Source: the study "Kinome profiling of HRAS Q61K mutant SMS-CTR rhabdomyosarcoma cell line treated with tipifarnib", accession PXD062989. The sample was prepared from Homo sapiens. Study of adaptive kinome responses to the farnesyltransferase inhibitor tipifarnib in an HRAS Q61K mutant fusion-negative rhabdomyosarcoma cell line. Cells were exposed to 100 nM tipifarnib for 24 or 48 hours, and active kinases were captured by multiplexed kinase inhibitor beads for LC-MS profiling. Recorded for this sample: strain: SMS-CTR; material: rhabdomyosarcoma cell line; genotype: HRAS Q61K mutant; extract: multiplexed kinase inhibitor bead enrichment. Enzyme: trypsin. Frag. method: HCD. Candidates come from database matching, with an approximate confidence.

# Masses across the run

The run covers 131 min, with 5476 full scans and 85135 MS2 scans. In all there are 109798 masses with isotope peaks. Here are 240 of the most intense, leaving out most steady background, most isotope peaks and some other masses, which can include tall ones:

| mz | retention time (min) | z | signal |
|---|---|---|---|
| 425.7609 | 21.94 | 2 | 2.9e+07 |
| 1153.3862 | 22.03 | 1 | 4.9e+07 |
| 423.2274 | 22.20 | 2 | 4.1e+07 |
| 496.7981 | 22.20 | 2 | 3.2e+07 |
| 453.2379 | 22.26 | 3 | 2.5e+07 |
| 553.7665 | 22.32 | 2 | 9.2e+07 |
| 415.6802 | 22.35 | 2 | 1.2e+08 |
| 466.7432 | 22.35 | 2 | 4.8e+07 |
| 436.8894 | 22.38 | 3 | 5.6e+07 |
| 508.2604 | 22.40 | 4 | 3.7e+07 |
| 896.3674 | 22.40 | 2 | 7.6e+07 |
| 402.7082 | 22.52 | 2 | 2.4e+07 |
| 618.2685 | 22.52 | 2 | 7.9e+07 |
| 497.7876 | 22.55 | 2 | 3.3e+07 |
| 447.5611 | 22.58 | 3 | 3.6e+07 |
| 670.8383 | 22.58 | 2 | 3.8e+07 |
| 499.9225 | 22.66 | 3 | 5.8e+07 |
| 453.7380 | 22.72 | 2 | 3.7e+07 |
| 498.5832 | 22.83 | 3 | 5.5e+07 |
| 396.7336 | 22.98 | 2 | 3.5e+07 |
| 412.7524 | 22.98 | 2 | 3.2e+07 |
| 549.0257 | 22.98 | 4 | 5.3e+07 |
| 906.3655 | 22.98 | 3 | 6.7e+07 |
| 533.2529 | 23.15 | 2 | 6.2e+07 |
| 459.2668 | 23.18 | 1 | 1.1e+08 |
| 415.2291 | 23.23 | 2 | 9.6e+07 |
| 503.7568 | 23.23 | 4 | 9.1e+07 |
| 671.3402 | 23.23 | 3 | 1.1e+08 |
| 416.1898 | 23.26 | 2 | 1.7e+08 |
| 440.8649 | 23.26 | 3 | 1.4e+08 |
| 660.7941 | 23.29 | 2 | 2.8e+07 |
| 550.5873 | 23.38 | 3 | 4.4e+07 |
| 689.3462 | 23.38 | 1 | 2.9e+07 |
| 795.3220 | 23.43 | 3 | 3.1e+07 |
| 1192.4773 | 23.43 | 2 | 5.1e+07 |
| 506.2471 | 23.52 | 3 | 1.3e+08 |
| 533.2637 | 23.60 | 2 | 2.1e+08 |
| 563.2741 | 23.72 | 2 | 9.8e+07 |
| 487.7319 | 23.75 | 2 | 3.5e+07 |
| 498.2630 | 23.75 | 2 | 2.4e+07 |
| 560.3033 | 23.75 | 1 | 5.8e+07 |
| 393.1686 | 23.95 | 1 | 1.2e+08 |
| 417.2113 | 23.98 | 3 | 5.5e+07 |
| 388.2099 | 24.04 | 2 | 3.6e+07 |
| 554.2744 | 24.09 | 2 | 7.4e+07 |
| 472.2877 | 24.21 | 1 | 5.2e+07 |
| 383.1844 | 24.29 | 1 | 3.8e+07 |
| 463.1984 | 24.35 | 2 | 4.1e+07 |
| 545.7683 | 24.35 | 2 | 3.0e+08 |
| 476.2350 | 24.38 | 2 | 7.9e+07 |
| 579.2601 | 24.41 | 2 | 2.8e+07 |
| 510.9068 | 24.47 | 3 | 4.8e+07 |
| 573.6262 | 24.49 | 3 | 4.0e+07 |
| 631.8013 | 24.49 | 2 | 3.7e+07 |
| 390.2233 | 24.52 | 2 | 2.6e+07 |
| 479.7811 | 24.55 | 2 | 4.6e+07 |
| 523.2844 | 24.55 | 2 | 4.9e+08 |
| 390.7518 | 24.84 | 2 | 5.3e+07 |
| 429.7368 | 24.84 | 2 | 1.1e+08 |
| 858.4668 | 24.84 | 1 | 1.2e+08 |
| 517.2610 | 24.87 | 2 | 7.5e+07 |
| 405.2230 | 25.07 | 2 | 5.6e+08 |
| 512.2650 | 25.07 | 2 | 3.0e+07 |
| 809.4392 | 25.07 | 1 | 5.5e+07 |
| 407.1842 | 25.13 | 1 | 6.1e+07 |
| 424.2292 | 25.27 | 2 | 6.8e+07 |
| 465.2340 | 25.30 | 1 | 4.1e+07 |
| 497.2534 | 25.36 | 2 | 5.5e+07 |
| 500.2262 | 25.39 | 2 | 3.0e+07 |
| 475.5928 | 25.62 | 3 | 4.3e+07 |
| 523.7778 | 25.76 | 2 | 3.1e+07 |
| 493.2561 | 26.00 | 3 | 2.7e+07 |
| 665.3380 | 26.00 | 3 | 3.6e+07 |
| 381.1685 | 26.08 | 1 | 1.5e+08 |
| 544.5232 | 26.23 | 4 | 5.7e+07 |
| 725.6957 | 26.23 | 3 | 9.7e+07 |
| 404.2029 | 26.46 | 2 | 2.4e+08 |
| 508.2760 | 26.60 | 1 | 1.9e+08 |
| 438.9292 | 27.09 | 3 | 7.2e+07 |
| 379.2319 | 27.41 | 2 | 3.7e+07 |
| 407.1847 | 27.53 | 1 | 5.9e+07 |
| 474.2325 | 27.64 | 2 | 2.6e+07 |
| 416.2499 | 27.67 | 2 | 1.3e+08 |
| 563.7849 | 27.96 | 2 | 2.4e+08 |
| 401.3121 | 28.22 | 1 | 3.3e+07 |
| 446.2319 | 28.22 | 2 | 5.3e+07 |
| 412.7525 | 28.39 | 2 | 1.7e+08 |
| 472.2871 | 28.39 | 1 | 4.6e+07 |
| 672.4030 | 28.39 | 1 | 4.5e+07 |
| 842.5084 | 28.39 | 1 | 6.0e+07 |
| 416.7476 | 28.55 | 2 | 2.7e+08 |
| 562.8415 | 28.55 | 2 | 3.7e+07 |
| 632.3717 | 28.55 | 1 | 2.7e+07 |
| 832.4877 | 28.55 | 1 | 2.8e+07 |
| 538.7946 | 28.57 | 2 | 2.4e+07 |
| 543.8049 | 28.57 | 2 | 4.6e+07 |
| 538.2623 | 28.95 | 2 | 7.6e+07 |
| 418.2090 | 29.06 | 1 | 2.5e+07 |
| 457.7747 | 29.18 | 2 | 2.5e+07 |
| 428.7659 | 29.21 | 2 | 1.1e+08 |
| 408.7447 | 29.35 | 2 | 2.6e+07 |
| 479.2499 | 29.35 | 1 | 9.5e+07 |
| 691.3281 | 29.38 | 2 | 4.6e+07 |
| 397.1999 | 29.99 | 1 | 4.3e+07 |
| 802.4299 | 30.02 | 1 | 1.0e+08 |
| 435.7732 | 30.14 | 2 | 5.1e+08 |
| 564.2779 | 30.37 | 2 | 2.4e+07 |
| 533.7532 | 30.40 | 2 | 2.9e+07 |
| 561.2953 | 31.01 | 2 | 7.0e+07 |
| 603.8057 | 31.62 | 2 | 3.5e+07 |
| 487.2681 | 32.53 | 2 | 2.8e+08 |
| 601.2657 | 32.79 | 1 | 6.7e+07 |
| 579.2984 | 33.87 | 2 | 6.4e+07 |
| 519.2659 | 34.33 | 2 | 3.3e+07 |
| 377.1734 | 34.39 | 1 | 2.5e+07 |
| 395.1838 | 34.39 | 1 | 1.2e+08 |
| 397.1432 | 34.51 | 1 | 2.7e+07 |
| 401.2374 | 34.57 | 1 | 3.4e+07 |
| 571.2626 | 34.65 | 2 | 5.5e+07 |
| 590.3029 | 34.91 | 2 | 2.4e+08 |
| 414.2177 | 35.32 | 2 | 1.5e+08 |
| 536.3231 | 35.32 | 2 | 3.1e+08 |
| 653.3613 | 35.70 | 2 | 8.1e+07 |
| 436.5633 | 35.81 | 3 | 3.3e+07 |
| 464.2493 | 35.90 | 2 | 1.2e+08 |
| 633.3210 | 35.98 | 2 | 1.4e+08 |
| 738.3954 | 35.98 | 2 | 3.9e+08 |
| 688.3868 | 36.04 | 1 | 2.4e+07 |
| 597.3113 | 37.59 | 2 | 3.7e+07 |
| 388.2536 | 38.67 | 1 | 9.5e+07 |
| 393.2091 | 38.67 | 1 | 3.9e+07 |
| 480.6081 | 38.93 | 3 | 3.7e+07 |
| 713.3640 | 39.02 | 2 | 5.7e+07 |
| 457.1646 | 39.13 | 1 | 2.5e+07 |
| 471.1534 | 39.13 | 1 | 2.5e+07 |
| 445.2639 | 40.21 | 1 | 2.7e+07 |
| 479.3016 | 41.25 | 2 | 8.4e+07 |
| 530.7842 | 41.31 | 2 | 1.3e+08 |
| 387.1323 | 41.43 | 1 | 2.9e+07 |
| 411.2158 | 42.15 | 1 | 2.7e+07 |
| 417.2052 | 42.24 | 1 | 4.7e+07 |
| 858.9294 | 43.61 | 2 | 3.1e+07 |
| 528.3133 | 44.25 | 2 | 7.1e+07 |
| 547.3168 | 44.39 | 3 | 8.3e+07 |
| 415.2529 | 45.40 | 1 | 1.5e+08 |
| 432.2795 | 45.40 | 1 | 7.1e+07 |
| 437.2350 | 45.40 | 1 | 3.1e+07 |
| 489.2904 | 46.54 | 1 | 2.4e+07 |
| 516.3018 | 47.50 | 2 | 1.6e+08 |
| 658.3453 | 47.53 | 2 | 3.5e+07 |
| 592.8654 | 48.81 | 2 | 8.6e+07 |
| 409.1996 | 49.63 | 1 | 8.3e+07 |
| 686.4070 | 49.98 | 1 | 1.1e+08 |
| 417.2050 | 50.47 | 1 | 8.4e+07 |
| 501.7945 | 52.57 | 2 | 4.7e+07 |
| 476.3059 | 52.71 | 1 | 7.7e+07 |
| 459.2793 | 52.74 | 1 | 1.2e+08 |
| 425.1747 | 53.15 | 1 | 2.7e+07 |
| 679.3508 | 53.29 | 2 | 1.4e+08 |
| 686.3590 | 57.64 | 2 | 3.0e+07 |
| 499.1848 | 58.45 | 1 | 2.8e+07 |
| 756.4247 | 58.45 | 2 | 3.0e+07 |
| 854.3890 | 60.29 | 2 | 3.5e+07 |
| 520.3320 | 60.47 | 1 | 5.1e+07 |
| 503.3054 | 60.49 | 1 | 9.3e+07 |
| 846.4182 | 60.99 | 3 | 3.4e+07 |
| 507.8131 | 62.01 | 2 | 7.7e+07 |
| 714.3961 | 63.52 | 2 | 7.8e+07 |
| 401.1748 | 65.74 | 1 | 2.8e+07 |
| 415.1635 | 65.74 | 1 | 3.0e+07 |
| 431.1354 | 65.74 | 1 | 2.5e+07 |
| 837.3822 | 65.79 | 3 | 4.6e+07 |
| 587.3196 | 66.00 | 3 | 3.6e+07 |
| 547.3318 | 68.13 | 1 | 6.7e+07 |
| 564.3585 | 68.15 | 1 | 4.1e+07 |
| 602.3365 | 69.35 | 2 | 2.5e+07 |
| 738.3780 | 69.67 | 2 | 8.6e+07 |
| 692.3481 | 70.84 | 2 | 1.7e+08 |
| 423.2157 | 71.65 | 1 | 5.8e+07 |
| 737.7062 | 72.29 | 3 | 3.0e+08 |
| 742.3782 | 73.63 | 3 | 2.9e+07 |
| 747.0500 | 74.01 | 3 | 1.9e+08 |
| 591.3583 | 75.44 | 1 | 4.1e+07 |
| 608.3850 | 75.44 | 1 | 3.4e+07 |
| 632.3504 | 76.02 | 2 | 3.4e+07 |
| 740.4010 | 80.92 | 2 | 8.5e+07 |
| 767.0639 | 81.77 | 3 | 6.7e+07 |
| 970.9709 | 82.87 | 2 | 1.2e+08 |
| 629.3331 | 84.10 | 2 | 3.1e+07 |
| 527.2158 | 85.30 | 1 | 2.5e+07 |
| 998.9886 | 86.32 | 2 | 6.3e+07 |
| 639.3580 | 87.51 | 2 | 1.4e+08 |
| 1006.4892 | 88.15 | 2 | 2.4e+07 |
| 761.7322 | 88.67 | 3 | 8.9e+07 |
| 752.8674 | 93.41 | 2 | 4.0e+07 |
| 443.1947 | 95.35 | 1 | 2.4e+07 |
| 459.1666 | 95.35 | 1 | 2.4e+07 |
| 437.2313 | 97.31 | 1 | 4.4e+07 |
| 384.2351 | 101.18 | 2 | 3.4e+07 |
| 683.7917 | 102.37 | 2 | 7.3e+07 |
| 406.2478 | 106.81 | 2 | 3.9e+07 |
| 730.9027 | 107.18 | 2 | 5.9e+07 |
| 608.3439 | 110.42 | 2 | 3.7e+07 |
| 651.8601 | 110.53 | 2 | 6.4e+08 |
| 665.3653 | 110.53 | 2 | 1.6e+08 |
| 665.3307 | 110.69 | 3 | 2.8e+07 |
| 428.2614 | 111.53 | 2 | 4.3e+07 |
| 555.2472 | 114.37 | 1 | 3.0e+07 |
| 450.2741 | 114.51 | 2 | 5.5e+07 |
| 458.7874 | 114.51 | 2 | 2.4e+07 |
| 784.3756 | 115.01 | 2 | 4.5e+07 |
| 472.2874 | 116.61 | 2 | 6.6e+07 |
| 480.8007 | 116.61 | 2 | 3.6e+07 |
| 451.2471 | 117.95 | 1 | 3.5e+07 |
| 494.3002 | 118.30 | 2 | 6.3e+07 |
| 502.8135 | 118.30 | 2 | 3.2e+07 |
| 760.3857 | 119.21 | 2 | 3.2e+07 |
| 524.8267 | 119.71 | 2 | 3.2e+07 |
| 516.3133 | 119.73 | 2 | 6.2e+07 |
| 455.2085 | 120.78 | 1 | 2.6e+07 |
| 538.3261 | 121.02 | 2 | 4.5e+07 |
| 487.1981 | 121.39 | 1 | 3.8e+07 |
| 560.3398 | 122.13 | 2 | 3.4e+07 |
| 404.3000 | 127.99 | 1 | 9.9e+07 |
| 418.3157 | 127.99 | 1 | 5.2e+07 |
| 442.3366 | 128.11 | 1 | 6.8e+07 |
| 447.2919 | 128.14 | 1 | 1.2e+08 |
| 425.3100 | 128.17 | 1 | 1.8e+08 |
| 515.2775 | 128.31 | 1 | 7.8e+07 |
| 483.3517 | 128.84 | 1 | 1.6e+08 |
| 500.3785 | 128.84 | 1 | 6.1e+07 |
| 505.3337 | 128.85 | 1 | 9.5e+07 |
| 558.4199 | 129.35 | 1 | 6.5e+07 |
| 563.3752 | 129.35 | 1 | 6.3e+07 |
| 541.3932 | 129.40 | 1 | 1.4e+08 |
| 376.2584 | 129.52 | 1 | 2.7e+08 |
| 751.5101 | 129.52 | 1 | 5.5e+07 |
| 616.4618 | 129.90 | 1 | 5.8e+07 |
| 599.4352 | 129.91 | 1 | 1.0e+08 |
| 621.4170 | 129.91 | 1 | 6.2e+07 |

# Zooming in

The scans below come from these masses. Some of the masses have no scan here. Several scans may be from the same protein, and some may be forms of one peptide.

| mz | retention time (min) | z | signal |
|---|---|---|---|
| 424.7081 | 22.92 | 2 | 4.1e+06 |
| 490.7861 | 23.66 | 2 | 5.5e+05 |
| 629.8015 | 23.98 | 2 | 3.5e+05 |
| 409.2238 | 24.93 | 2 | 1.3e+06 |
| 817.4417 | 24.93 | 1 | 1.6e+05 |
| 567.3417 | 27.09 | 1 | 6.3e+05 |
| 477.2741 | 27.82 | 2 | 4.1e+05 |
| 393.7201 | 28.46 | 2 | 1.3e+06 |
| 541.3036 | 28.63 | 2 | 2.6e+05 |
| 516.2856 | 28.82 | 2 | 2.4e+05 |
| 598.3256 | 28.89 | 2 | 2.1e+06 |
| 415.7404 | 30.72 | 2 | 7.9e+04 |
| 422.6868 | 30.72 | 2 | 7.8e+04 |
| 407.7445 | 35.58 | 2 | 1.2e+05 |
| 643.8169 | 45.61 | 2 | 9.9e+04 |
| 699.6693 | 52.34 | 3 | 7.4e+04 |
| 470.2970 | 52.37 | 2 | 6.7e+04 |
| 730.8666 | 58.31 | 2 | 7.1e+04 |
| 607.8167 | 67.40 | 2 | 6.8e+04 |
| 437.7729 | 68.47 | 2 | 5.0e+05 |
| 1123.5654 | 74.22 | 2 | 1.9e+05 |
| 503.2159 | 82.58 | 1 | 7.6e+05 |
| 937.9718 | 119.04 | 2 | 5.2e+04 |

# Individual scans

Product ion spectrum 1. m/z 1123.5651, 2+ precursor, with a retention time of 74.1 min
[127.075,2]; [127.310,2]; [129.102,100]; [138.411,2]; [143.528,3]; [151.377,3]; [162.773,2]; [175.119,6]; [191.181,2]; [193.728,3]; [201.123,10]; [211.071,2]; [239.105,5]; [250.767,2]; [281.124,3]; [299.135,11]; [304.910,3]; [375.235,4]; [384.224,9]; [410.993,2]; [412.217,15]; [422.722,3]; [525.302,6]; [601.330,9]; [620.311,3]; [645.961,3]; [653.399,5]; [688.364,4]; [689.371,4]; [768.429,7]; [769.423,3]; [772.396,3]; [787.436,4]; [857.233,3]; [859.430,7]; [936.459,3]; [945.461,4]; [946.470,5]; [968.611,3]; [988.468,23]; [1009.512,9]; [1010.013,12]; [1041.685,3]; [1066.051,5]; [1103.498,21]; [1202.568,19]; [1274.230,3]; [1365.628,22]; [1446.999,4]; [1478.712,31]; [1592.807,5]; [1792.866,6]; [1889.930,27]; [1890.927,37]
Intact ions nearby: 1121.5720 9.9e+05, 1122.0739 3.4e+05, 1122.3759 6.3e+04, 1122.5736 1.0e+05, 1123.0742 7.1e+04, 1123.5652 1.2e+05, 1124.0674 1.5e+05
Likeliest peptide: DLKPSNILYVDESGNPESIR (very high)
Marked peaks: 175.119 y1; 201.123 a2; 281.124 internal PSN-18; 299.135 internal PSN; 375.235 y3; 412.217 internal PSNI; 525.302 internal PSNIL; 601.330 y5; 688.364 internal PSNILY; 768.429 b7; 772.396 y7; 859.430 y8; 936.459 b17^2; 945.461 y17^2; 988.468 y9; 1009.512 y18^2; 1010.013 y18^2 M+1; 1066.051 y19^2; 1103.498 y10; 1202.568 y11; 1365.628 y12; 1478.712 y13; 1792.866 y16; 1889.930 y17; 1890.927 y17 M+1

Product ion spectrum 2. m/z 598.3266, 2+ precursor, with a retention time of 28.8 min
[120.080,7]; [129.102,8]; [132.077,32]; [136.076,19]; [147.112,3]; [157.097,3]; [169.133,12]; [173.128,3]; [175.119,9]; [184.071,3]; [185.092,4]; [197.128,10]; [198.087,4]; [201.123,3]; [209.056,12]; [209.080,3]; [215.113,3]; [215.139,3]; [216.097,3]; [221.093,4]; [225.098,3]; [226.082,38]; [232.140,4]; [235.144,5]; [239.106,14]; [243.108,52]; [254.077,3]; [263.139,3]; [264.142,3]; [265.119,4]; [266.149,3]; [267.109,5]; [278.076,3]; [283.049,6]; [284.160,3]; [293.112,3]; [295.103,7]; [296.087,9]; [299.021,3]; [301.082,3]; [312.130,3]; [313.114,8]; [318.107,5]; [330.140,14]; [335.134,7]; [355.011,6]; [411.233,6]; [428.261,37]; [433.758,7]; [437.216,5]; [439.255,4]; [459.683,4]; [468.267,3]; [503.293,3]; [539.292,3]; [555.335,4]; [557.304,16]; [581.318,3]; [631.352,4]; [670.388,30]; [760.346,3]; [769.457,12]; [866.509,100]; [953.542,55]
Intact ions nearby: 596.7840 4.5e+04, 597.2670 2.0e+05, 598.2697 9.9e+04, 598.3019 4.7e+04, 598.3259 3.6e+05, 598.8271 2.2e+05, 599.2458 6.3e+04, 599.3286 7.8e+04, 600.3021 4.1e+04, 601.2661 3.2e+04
Likeliest peptide: NQSPVLEPVGR (very high)
Marked peaks: 129.102 internal VG-28; 157.097 internal VG; 169.133 internal PV-28; 175.119 y1; 185.092 internal SP; 197.128 internal PV; 198.087 internal QS-18; 215.113 a2; 216.097 internal QS; 225.098 b2-18; 226.082 b2-17; 232.140 y2; 243.108 b2; 266.149 internal SPV-18; 284.160 internal SPV; 312.130 b3-18; 313.114 b3-17; 330.140 b3; 411.233 y4-17; 428.261 y4; 433.758 y8^2; 439.255 internal PVLE; 468.267 y9-18^2; 539.292 y5-18; 557.304 y5; 670.388 y6; 769.457 y7; 866.509 y8; 953.542 y9

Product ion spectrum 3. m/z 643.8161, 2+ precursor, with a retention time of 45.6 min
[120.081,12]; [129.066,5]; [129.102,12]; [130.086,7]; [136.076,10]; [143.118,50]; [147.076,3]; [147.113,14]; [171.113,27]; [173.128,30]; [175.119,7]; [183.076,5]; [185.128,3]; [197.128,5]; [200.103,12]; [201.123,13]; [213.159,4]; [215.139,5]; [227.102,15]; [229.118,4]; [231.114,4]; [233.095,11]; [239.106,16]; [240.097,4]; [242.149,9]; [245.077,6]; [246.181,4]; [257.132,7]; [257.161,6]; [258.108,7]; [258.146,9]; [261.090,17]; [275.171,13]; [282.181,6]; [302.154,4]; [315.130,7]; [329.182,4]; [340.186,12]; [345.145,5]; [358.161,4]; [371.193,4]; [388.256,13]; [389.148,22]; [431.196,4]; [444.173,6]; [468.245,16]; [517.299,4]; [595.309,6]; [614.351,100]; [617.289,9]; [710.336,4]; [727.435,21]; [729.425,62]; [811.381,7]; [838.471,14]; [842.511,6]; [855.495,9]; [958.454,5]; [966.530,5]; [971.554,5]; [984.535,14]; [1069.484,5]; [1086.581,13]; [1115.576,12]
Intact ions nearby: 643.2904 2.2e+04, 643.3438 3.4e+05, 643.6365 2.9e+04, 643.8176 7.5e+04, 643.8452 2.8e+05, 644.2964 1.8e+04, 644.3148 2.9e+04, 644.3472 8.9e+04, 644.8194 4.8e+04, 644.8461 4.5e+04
Likeliest peptide: SIQFTDGYEVK (very high)
Marked peaks: 120.081 imm F; 129.102 y1-18; 130.086 y1-17; 136.076 imm Y; 147.113 y1; 173.128 a2; 201.123 b2; 246.181 y2; 329.182 b3; 595.309 y5; 710.336 y6; 811.381 y7; 958.454 y8; 1069.484 y9-17

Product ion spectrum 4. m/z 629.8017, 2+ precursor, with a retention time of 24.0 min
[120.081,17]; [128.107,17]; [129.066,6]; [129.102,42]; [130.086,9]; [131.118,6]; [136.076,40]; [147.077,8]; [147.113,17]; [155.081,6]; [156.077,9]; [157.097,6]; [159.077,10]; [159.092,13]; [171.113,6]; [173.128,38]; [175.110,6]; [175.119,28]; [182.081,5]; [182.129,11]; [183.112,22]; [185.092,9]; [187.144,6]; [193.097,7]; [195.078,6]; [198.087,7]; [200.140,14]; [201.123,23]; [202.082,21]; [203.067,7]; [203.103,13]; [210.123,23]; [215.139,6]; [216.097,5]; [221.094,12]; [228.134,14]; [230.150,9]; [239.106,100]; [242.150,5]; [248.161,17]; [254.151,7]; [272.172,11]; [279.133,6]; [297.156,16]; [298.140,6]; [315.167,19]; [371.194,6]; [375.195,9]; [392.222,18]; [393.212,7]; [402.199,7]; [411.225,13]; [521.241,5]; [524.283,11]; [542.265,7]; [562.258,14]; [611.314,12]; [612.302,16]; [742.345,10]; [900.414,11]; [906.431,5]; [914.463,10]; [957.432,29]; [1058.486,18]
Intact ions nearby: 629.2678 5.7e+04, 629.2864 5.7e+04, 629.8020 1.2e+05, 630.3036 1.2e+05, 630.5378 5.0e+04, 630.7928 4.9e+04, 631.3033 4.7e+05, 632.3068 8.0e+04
Likeliest peptide: VTTGGTAEMYTK (very high)
Marked peaks: 129.102 y1-18; 130.086 y1-17; 136.076 imm Y; 147.113 y1; 173.128 a2; 183.112 b2-18; 198.087 internal TGG-18; 201.123 b2; 216.097 internal TGG; 230.150 y2-18; 248.161 y2; 393.212 y3-18; 411.225 y3; 542.265 y4; 742.345 y6; 900.414 y8; 957.432 y9; 1058.486 y10

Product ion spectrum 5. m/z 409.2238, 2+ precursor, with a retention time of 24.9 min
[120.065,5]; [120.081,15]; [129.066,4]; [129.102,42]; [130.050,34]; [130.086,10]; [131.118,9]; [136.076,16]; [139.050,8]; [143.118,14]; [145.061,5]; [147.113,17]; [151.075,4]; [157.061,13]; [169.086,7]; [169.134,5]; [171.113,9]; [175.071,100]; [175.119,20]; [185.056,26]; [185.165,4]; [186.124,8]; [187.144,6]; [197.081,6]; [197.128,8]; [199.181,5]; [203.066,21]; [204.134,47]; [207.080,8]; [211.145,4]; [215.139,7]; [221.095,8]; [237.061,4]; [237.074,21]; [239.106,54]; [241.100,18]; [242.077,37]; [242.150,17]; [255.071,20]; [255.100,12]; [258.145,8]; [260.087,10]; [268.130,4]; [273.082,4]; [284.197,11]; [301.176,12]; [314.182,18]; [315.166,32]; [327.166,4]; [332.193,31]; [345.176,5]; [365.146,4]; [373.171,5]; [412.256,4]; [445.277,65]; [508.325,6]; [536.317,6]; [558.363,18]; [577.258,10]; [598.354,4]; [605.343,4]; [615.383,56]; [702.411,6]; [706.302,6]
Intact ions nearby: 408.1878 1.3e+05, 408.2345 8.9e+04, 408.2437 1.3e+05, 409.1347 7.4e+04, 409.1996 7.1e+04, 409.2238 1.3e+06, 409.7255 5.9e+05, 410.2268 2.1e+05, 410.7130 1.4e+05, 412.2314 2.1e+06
Likeliest peptide: DSGLLQGK (very high)
Marked peaks: 129.102 y1-18; 130.086 y1-17; 143.118 internal GL-28; 145.061 internal SG; 147.113 y1; 171.113 internal GL; 175.071 a2; 185.056 b2-18; 186.124 y2-18; 203.066 b2; 204.134 y2; 242.077 b3-18; 242.150 internal LQ; 258.145 internal SGL; 260.087 b3; 284.197 internal GLL; 314.182 y3-18; 315.166 y3-17; 332.193 y3; 345.176 a4; 373.171 b4; 412.256 internal GLLQ; 445.277 y4; 558.363 y5; 598.354 y6-17; 615.383 y6; 702.411 y7

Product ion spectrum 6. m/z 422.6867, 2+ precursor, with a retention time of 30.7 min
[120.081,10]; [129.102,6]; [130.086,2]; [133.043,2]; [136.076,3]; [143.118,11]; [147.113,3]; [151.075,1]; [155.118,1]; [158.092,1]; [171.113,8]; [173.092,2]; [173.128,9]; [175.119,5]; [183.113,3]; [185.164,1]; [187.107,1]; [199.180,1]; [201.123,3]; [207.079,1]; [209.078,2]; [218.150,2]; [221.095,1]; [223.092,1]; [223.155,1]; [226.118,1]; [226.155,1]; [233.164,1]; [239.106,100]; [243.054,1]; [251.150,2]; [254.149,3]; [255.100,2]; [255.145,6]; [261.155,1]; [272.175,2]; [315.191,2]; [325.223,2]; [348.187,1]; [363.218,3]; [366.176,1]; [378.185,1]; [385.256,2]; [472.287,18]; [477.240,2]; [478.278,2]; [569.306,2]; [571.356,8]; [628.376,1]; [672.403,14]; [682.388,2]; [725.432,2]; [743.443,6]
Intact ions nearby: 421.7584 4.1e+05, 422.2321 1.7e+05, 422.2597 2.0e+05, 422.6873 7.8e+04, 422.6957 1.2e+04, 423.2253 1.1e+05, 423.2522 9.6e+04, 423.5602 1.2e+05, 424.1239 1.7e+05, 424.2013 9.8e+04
Likeliest peptide: C(cam)DFGFAK (low)
Marked peaks: 120.081 imm F; 129.102 y1-18; 130.086 y1-17; 133.043 a1; 147.113 y1; 201.123 y2-17; 218.150 y2; 348.187 y3-17; 569.306 y5

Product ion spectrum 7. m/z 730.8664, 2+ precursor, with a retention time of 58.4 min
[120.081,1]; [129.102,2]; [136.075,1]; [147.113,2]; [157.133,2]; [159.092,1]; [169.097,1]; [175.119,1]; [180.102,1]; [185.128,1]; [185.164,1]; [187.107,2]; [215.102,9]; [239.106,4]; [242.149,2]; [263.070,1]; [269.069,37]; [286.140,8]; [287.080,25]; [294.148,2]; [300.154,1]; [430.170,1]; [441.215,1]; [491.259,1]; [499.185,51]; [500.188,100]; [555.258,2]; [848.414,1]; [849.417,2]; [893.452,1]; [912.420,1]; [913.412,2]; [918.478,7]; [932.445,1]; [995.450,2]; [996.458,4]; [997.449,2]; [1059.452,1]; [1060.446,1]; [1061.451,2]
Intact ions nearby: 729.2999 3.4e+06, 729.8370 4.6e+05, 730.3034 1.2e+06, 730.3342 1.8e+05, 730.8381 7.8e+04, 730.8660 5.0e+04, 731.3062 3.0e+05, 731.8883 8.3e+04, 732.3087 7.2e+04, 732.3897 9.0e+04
Likeliest peptide: no peptide assigned

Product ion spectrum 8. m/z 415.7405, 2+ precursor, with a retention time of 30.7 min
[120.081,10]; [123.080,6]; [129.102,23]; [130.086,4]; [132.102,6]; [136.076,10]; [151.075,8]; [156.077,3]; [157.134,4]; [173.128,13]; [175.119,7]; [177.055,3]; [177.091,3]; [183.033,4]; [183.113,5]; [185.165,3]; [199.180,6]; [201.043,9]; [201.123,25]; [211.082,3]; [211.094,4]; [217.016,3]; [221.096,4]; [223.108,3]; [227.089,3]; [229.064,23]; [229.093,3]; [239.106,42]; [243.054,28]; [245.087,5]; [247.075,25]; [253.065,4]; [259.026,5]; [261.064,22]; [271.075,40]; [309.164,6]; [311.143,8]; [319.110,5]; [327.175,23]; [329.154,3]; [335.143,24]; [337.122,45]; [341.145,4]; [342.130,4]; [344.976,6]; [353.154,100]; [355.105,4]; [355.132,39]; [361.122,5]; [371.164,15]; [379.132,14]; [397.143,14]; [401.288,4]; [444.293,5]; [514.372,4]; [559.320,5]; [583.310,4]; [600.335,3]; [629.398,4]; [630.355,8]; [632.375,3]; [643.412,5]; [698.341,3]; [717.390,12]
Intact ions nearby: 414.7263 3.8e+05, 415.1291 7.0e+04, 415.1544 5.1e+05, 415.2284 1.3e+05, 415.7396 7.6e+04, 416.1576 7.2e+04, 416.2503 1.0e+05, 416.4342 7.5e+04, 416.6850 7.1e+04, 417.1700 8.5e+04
Likeliest peptide: LSADVLGR (moderate)
Marked peaks: 173.128 a2; 175.119 y1; 183.113 b2-18; 201.123 b2; 444.293 y4; 559.320 y5; 630.355 y6; 717.390 y7

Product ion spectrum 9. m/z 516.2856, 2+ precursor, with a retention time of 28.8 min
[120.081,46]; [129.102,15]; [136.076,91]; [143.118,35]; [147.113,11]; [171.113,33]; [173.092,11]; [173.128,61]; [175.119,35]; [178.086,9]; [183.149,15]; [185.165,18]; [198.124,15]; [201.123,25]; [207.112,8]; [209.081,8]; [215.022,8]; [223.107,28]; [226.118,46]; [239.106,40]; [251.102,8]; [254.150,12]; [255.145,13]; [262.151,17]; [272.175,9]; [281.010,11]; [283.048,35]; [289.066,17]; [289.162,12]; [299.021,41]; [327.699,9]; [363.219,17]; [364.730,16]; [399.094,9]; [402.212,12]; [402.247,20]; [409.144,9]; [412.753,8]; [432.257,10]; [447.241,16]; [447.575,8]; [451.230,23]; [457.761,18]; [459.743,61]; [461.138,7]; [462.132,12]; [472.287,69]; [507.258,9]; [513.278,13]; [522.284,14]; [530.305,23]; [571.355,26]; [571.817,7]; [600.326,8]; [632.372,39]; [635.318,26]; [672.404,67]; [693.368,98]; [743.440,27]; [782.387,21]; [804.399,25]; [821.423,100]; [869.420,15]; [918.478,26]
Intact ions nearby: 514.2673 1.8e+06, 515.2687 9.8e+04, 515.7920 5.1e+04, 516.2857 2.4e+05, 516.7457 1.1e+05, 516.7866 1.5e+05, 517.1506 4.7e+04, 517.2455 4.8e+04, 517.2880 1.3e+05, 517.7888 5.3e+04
Likeliest peptide: LPQYQLNR (very high)
Marked peaks: 136.076 imm Y; 175.119 y1; 183.149 a2; 289.162 y2; 402.247 y3; 451.230 y7-17^2; 459.743 y7^2; 513.278 y4-17; 530.305 y4; 693.368 y5; 804.399 y6-17; 821.423 y6; 918.478 y7

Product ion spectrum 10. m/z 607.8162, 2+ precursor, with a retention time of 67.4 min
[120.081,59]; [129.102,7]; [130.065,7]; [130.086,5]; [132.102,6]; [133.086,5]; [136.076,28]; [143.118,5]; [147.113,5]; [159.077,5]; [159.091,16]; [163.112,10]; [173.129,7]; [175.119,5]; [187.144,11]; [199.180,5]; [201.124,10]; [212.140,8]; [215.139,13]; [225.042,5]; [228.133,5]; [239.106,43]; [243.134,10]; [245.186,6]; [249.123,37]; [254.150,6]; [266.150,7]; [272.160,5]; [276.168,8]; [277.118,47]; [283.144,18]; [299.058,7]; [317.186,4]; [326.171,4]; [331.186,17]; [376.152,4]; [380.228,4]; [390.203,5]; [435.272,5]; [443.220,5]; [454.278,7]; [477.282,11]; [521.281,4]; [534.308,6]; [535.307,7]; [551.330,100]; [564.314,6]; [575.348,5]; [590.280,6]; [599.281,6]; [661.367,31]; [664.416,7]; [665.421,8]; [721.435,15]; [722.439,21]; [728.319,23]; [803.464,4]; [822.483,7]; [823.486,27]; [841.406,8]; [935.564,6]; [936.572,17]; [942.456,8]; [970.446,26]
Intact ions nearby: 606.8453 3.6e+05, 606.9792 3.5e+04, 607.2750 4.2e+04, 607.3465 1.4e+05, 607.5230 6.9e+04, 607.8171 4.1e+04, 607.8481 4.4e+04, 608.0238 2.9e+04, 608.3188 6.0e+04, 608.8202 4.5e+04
Likeliest peptide: RDPTEEIEIL (moderate)
Marked peaks: 132.102 y1; 245.186 y2; 599.281 b5; 728.319 b6; 841.406 b7; 942.456 a8; 970.446 b8

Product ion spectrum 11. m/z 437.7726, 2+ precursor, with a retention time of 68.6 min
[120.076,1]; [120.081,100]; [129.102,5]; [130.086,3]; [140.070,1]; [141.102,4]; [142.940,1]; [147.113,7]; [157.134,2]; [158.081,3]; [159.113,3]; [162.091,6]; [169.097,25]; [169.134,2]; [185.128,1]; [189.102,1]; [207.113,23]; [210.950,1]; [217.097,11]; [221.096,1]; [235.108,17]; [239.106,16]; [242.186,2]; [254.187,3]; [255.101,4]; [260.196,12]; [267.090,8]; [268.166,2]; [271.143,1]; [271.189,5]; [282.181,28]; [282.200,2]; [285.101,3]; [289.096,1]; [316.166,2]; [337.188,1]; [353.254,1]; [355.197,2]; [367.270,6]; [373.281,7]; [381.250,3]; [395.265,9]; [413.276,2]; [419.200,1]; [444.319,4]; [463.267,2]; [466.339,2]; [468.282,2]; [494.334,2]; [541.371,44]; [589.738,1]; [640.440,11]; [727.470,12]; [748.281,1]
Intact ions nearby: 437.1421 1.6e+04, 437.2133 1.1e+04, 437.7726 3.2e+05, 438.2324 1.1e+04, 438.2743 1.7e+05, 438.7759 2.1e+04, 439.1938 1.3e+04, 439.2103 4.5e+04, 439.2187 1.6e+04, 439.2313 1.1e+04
Likeliest peptide: FSVPAILK (very high)
Marked peaks: 120.081 imm F; 129.102 y1-18; 130.086 y1-17; 141.102 internal PA-28; 147.113 y1; 157.134 internal AI-28; 169.097 internal PA; 185.128 internal AI; 207.113 a2; 217.097 b2-18; 235.108 b2; 242.186 y2-18; 260.196 y2; 268.166 internal VPA; 271.189 y5^2; 282.181 internal PAI; 316.166 b3-18; 355.197 internal SVPA; 373.281 y3; 381.250 internal VPAI; 395.265 internal PAIL; 444.319 y4; 541.371 y5; 640.440 y6; 727.470 y7

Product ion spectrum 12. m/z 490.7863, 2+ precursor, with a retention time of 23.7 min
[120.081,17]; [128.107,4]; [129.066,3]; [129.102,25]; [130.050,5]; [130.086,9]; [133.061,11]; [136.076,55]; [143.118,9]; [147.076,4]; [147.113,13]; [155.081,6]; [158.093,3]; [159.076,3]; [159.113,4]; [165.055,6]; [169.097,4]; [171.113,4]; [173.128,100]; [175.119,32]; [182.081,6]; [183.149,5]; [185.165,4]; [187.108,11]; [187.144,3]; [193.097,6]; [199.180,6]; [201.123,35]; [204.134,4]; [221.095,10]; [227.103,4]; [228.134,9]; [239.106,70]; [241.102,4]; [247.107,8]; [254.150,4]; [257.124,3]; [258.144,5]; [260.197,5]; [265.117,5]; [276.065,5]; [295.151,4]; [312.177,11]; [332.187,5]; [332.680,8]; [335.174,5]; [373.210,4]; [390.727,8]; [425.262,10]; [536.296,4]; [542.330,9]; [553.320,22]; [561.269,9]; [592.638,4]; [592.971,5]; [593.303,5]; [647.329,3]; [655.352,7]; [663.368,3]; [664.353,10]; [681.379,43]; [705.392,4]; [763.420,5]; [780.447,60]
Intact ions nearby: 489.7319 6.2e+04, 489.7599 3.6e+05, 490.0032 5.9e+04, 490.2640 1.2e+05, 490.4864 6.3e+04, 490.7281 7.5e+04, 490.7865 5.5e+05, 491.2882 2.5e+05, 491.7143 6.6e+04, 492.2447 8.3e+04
Likeliest peptide: SIVQQLHR (very high)
Marked peaks: 158.093 y1-17; 173.128 a2; 175.119 y1; 201.123 b2; 228.134 internal VQ; 257.124 internal QQ; 295.151 y2-17; 312.177 y2; 332.680 y5-17^2; 390.727 y6^2; 425.262 y3; 536.296 y4-17; 553.320 y4; 664.353 y5-17; 681.379 y5; 763.420 y6-17; 780.447 y6

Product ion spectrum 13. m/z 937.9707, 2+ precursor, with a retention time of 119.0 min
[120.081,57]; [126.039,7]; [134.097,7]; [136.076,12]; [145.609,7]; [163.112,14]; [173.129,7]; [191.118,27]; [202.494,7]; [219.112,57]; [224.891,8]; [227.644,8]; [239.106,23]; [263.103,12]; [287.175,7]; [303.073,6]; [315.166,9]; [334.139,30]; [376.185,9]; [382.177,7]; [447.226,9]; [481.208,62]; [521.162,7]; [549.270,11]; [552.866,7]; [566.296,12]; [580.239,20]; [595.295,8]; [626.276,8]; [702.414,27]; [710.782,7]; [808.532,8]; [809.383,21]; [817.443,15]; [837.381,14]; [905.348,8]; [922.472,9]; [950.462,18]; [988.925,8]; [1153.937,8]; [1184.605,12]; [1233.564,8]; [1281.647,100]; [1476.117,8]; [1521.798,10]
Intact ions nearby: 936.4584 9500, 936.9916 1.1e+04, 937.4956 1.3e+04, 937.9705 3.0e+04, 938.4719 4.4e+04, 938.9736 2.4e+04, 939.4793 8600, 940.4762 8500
Likeliest peptide: FAFDIPGFYDSGLLQGK (high)
Marked peaks: 120.081 imm F; 136.076 imm Y; 191.118 a2; 219.112 b2; 263.103 internal FD; 315.166 y3-17; 334.139 internal AFD; 376.185 internal FDI; 447.226 internal AFDI; 481.208 b4; 580.239 internal PGFYD; 702.414 y7; 817.443 y8; 1281.647 y12

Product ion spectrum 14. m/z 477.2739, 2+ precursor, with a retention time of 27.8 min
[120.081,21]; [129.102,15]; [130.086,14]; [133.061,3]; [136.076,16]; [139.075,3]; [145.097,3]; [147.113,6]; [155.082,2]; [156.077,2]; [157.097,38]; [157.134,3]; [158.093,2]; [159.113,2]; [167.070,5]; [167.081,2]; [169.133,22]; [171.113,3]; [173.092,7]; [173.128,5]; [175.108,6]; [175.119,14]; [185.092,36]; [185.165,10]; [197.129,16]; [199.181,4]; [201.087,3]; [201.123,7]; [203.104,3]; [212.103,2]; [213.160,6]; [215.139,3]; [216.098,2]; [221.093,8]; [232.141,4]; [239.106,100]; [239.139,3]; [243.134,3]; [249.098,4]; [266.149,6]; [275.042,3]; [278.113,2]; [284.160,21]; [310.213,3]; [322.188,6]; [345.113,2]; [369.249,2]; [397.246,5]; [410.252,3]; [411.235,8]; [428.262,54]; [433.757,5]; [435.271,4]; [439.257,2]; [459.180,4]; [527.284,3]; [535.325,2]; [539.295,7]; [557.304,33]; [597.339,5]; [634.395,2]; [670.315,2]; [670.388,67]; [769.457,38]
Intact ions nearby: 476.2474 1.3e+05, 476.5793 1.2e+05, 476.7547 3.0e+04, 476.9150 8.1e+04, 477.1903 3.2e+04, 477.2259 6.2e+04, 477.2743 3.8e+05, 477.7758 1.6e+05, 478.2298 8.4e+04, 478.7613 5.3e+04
Relative to scan 2, the neutral mass is about 242.11 Da lighter. Recurring here: that scan's y1, y2, y4, y5, y6, y7 and y8^2.
Likeliest peptide: SPVLEPVGR (very high)
Marked peaks: 157.097 a2; 158.093 y1-17; 167.081 b2-18; 169.133 internal PV-28; 175.119 y1; 185.092 b2; 185.165 internal VL-28; 197.129 internal PV; 213.160 internal VL; 215.139 internal LE-28; 232.141 y2; 243.134 internal LE; 266.149 b3-18; 284.160 b3; 310.213 internal PVL; 369.249 a4; 397.246 b4; 410.252 y4-18; 411.235 y4-17; 428.262 y4; 433.757 y8^2; 439.257 internal PVLE; 539.295 y5-18; 557.304 y5; 670.388 y6; 769.457 y7

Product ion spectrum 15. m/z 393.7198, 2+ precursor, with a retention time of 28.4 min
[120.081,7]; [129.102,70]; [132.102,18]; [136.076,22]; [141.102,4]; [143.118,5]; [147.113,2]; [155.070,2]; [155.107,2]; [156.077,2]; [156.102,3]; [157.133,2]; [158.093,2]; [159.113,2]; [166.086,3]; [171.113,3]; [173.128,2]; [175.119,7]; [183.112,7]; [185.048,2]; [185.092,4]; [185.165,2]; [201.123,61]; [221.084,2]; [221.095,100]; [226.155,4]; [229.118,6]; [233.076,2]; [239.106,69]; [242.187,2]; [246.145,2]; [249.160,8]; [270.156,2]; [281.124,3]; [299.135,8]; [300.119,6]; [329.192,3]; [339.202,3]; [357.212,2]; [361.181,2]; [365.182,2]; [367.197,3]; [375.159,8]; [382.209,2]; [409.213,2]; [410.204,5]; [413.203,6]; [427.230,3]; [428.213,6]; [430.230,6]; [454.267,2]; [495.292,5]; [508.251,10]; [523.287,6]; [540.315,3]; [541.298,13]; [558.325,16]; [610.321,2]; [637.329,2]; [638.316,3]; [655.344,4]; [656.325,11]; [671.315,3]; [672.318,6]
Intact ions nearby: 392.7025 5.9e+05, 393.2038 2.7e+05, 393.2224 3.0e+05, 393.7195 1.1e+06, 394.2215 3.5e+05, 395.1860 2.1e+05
Likeliest peptide: DLKPSNI (low); alternatively DLKPSNL (low)
Marked peaks, taking the likeliest candidate: 132.102 y1; 201.123 a2; 229.118 b2; 246.145 y2; 281.124 internal PSN-18; 299.135 internal PSN; 339.202 b3-18; 357.212 b3; 413.203 y4-17; 427.230 internal KPSN; 430.230 y4; 454.267 b4; 523.287 b5-18; 540.315 y5-18; 541.298 b5; 558.325 y5; 637.329 b6-18; 638.316 b6-17; 655.344 b6

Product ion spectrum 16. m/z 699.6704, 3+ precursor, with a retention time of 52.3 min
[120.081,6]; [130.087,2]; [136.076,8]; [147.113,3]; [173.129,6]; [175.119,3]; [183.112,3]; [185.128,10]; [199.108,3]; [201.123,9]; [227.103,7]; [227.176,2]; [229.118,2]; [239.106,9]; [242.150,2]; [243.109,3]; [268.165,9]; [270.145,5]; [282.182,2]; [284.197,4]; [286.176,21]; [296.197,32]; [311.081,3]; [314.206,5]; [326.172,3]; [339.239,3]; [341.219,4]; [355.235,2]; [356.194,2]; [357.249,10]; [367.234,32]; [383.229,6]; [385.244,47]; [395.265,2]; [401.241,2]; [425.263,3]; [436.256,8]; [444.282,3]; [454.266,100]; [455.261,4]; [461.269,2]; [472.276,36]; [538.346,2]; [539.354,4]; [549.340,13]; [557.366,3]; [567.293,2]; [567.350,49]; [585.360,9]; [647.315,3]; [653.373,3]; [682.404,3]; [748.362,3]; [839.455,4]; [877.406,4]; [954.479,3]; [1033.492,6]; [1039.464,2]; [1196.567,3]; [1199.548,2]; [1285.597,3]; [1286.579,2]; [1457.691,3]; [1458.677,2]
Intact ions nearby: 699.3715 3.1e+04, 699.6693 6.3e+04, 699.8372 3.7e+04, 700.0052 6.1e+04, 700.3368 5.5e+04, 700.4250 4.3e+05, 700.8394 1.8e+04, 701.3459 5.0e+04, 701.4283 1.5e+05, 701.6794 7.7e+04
Likeliest peptide: LSNPEVFNYGVETHEAYK (high)
Marked peaks: 120.081 imm F; 130.087 y1-17; 136.076 imm Y; 147.113 y1; 173.129 a2; 183.112 b2-18; 201.123 b2; 647.315 y5; 748.362 y6; 877.406 y7; 1033.492 y9; 1196.567 y10

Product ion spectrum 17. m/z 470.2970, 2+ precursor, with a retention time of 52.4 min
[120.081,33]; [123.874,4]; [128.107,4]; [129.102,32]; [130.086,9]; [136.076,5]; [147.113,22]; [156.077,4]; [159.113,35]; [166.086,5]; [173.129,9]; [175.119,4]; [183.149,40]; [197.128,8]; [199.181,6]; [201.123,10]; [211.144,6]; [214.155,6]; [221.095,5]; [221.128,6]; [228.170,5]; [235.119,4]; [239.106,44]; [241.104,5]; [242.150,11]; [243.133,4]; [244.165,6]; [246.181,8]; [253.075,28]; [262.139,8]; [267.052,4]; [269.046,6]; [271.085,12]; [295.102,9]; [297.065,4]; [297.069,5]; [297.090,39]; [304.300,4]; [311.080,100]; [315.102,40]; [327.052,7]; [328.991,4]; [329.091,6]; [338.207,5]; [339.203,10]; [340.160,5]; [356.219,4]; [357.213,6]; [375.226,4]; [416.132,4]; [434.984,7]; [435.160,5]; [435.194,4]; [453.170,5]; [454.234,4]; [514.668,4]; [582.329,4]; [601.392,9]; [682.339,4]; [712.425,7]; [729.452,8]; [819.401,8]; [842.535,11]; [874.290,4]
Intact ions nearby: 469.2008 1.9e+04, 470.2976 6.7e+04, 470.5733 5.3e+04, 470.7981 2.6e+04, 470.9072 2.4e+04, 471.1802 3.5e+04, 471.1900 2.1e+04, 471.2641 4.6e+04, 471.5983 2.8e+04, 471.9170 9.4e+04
Likeliest peptide: PLQLLEVK (very high)
Marked peaks: 129.102 y1-18; 130.086 y1-17; 147.113 y1; 183.149 a2; 211.144 b2; 228.170 y2-18; 246.181 y2; 339.203 b3; 357.213 y3-18; 375.226 y3; 601.392 y5; 712.425 y6-17; 729.452 y6; 842.535 y7

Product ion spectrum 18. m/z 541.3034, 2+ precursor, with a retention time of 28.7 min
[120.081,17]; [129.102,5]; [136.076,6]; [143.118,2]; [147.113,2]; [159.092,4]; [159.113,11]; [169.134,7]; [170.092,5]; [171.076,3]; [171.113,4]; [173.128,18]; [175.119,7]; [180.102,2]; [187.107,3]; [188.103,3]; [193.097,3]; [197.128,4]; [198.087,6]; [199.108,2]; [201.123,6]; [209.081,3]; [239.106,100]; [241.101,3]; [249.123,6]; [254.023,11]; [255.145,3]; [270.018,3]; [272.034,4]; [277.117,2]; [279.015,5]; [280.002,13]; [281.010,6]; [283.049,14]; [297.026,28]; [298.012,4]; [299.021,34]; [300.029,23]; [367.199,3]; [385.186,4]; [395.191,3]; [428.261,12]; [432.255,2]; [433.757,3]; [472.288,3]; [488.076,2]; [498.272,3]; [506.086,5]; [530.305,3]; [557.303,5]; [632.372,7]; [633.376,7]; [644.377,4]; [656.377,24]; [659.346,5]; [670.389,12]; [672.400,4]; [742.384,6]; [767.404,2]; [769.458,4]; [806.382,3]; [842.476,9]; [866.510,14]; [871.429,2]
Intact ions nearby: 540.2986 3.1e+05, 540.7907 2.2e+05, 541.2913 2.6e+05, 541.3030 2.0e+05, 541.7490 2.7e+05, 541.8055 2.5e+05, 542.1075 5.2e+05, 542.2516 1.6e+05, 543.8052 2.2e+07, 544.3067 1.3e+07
Compared with scan 2, the neutral mass is about 114.05 Da lighter. Recurring here: scan 2's y1, y4, y5, y6, y7, y8 and y8^2.
Likeliest peptide: QSPVLEPVGR (high)
Marked peaks: 175.119 y1; 188.103 a2; 198.087 b2-18; 395.191 b4-17; 428.261 y4; 433.757 y8^2; 557.303 y5; 670.389 y6; 769.458 y7; 866.510 y8

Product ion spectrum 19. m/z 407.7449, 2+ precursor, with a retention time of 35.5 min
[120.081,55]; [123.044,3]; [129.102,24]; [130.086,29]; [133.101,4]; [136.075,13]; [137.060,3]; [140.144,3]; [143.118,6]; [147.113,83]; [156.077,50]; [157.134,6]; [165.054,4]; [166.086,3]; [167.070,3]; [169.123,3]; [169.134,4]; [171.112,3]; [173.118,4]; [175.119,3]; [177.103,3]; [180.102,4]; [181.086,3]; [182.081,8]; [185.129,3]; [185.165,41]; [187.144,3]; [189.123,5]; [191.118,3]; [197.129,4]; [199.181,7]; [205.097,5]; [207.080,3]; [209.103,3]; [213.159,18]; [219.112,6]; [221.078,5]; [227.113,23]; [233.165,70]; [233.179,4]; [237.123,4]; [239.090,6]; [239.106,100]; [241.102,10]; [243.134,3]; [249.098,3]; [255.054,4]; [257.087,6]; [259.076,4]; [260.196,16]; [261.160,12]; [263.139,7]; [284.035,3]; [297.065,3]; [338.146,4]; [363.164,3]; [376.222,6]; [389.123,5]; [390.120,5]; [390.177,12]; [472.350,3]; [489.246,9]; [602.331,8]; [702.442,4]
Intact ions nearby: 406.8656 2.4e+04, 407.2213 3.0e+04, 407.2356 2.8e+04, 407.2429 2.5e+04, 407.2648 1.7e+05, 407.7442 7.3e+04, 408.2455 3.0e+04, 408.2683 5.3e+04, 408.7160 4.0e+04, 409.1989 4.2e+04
Likeliest peptide: VLIVYAH (very high)
Marked peaks: 136.075 imm Y; 156.077 y1; 185.165 a2; 209.103 y2-18; 213.159 b2; 227.113 y2; 376.222 internal IVY; 390.177 y3; 489.246 y4; 602.331 y5

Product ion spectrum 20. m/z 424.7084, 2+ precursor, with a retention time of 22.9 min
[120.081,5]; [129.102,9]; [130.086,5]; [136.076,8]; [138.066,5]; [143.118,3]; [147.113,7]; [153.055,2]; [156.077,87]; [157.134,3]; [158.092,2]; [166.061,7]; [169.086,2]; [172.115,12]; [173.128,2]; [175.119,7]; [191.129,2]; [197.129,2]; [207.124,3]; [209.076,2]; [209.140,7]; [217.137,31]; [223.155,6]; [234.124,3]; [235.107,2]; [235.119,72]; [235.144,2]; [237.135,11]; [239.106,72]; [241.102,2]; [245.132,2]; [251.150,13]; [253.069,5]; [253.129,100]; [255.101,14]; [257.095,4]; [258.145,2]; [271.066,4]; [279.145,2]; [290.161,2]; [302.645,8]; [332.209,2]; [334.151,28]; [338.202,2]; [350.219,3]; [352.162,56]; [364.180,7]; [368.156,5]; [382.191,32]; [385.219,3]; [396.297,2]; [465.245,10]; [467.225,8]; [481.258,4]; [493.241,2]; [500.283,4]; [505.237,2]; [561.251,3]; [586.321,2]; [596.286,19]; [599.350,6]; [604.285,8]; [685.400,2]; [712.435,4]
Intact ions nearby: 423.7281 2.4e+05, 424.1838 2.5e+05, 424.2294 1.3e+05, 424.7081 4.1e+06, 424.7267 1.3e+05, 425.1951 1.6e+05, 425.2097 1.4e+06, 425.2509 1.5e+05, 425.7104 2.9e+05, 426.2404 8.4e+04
Likeliest peptide: MLHVDPH (high)
Marked peaks: 138.066 y1-18; 156.077 y1; 209.140 internal HV-28; 217.137 a2; 223.155 internal LH-28; 235.119 y2-18; 237.135 internal HV; 245.132 b2; 251.150 internal LH; 253.129 y2; 302.645 y5^2; 350.219 internal LHV; 352.162 internal HVD; 364.180 b3-18; 368.156 y3; 382.191 b3; 465.245 internal LHVD; 467.225 y4; 481.258 b4; 596.286 b5; 604.285 y5

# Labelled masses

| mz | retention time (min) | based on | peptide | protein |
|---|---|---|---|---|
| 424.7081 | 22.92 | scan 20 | MLHVDPH | RPS6KA3 (or a close relative) |
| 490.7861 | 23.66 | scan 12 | SIVQQLHR | RPS6KA3 |
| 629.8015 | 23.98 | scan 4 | VTTGGTAEMYTK | NQO2 |
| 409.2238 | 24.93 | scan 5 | DSGLLQGK | NQO2 |
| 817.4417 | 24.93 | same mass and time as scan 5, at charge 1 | DSGLLQGK | NQO2 |
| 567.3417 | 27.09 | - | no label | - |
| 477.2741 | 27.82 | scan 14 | SPVLEPVGR | RPS6KA3 |
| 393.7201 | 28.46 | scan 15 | DLKPSNI (I or L uncertain) | RPS6KA3 (or a close relative) |
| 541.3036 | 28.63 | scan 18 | QSPVLEPVGR | RPS6KA3 |
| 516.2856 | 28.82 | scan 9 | LPQYQLNR | RPS6KA3 |
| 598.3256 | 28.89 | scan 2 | NQSPVLEPVGR | RPS6KA3 |
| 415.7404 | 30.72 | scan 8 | LSADVLGR (uncertain) | CCT7, if the peptide is right |
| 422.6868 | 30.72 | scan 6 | C(cam)DFGFAK (only a guess) | RPS6KA3 (or a close relative), if the peptide is right |
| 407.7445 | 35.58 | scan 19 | VLIVYAH | NQO2 |
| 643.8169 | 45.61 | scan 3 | SIQFTDGYEVK | RPS6KA3 |
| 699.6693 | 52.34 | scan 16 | LSNPEVFNYGVETHEAYK | NQO2 |
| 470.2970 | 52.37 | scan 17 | PLQLLEVK | ACVR2A |
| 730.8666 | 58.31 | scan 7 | no label | - |
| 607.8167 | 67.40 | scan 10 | RDPTEEIEIL (uncertain) | RPS6KA3, if the peptide is right |
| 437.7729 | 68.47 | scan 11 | FSVPAILK | NQO2 |
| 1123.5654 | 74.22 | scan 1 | DLKPSNILYVDESGNPESIR | RPS6KA3 |
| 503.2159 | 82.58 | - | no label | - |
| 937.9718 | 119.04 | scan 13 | FAFDIPGFYDSGLLQGK | NQO2 |

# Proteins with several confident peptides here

- Scans 1, 2, 3, 9, 12, 14, 15, 18 and 20: 9 peptides of Ribosomal protein S6 kinase alpha-3 (RPS6KA3, P51812). These scans cover residues 406-413, 415-425, 539-558, 659-665, 685-692 and 713-723 of its 740 residues. 2 of the peptides could also come from a close relative. Scans 6 and 10 may belong here too.
- Scans 4, 5, 11, 13, 16 and 19: 6 peptides of Ribosyldihydronicotinamide dehydrogenase [quinone] (NQO2, P16083). These scans cover residues 6-12, 60-77, 107-114, 125-141 and 147-158 of its 231 residues.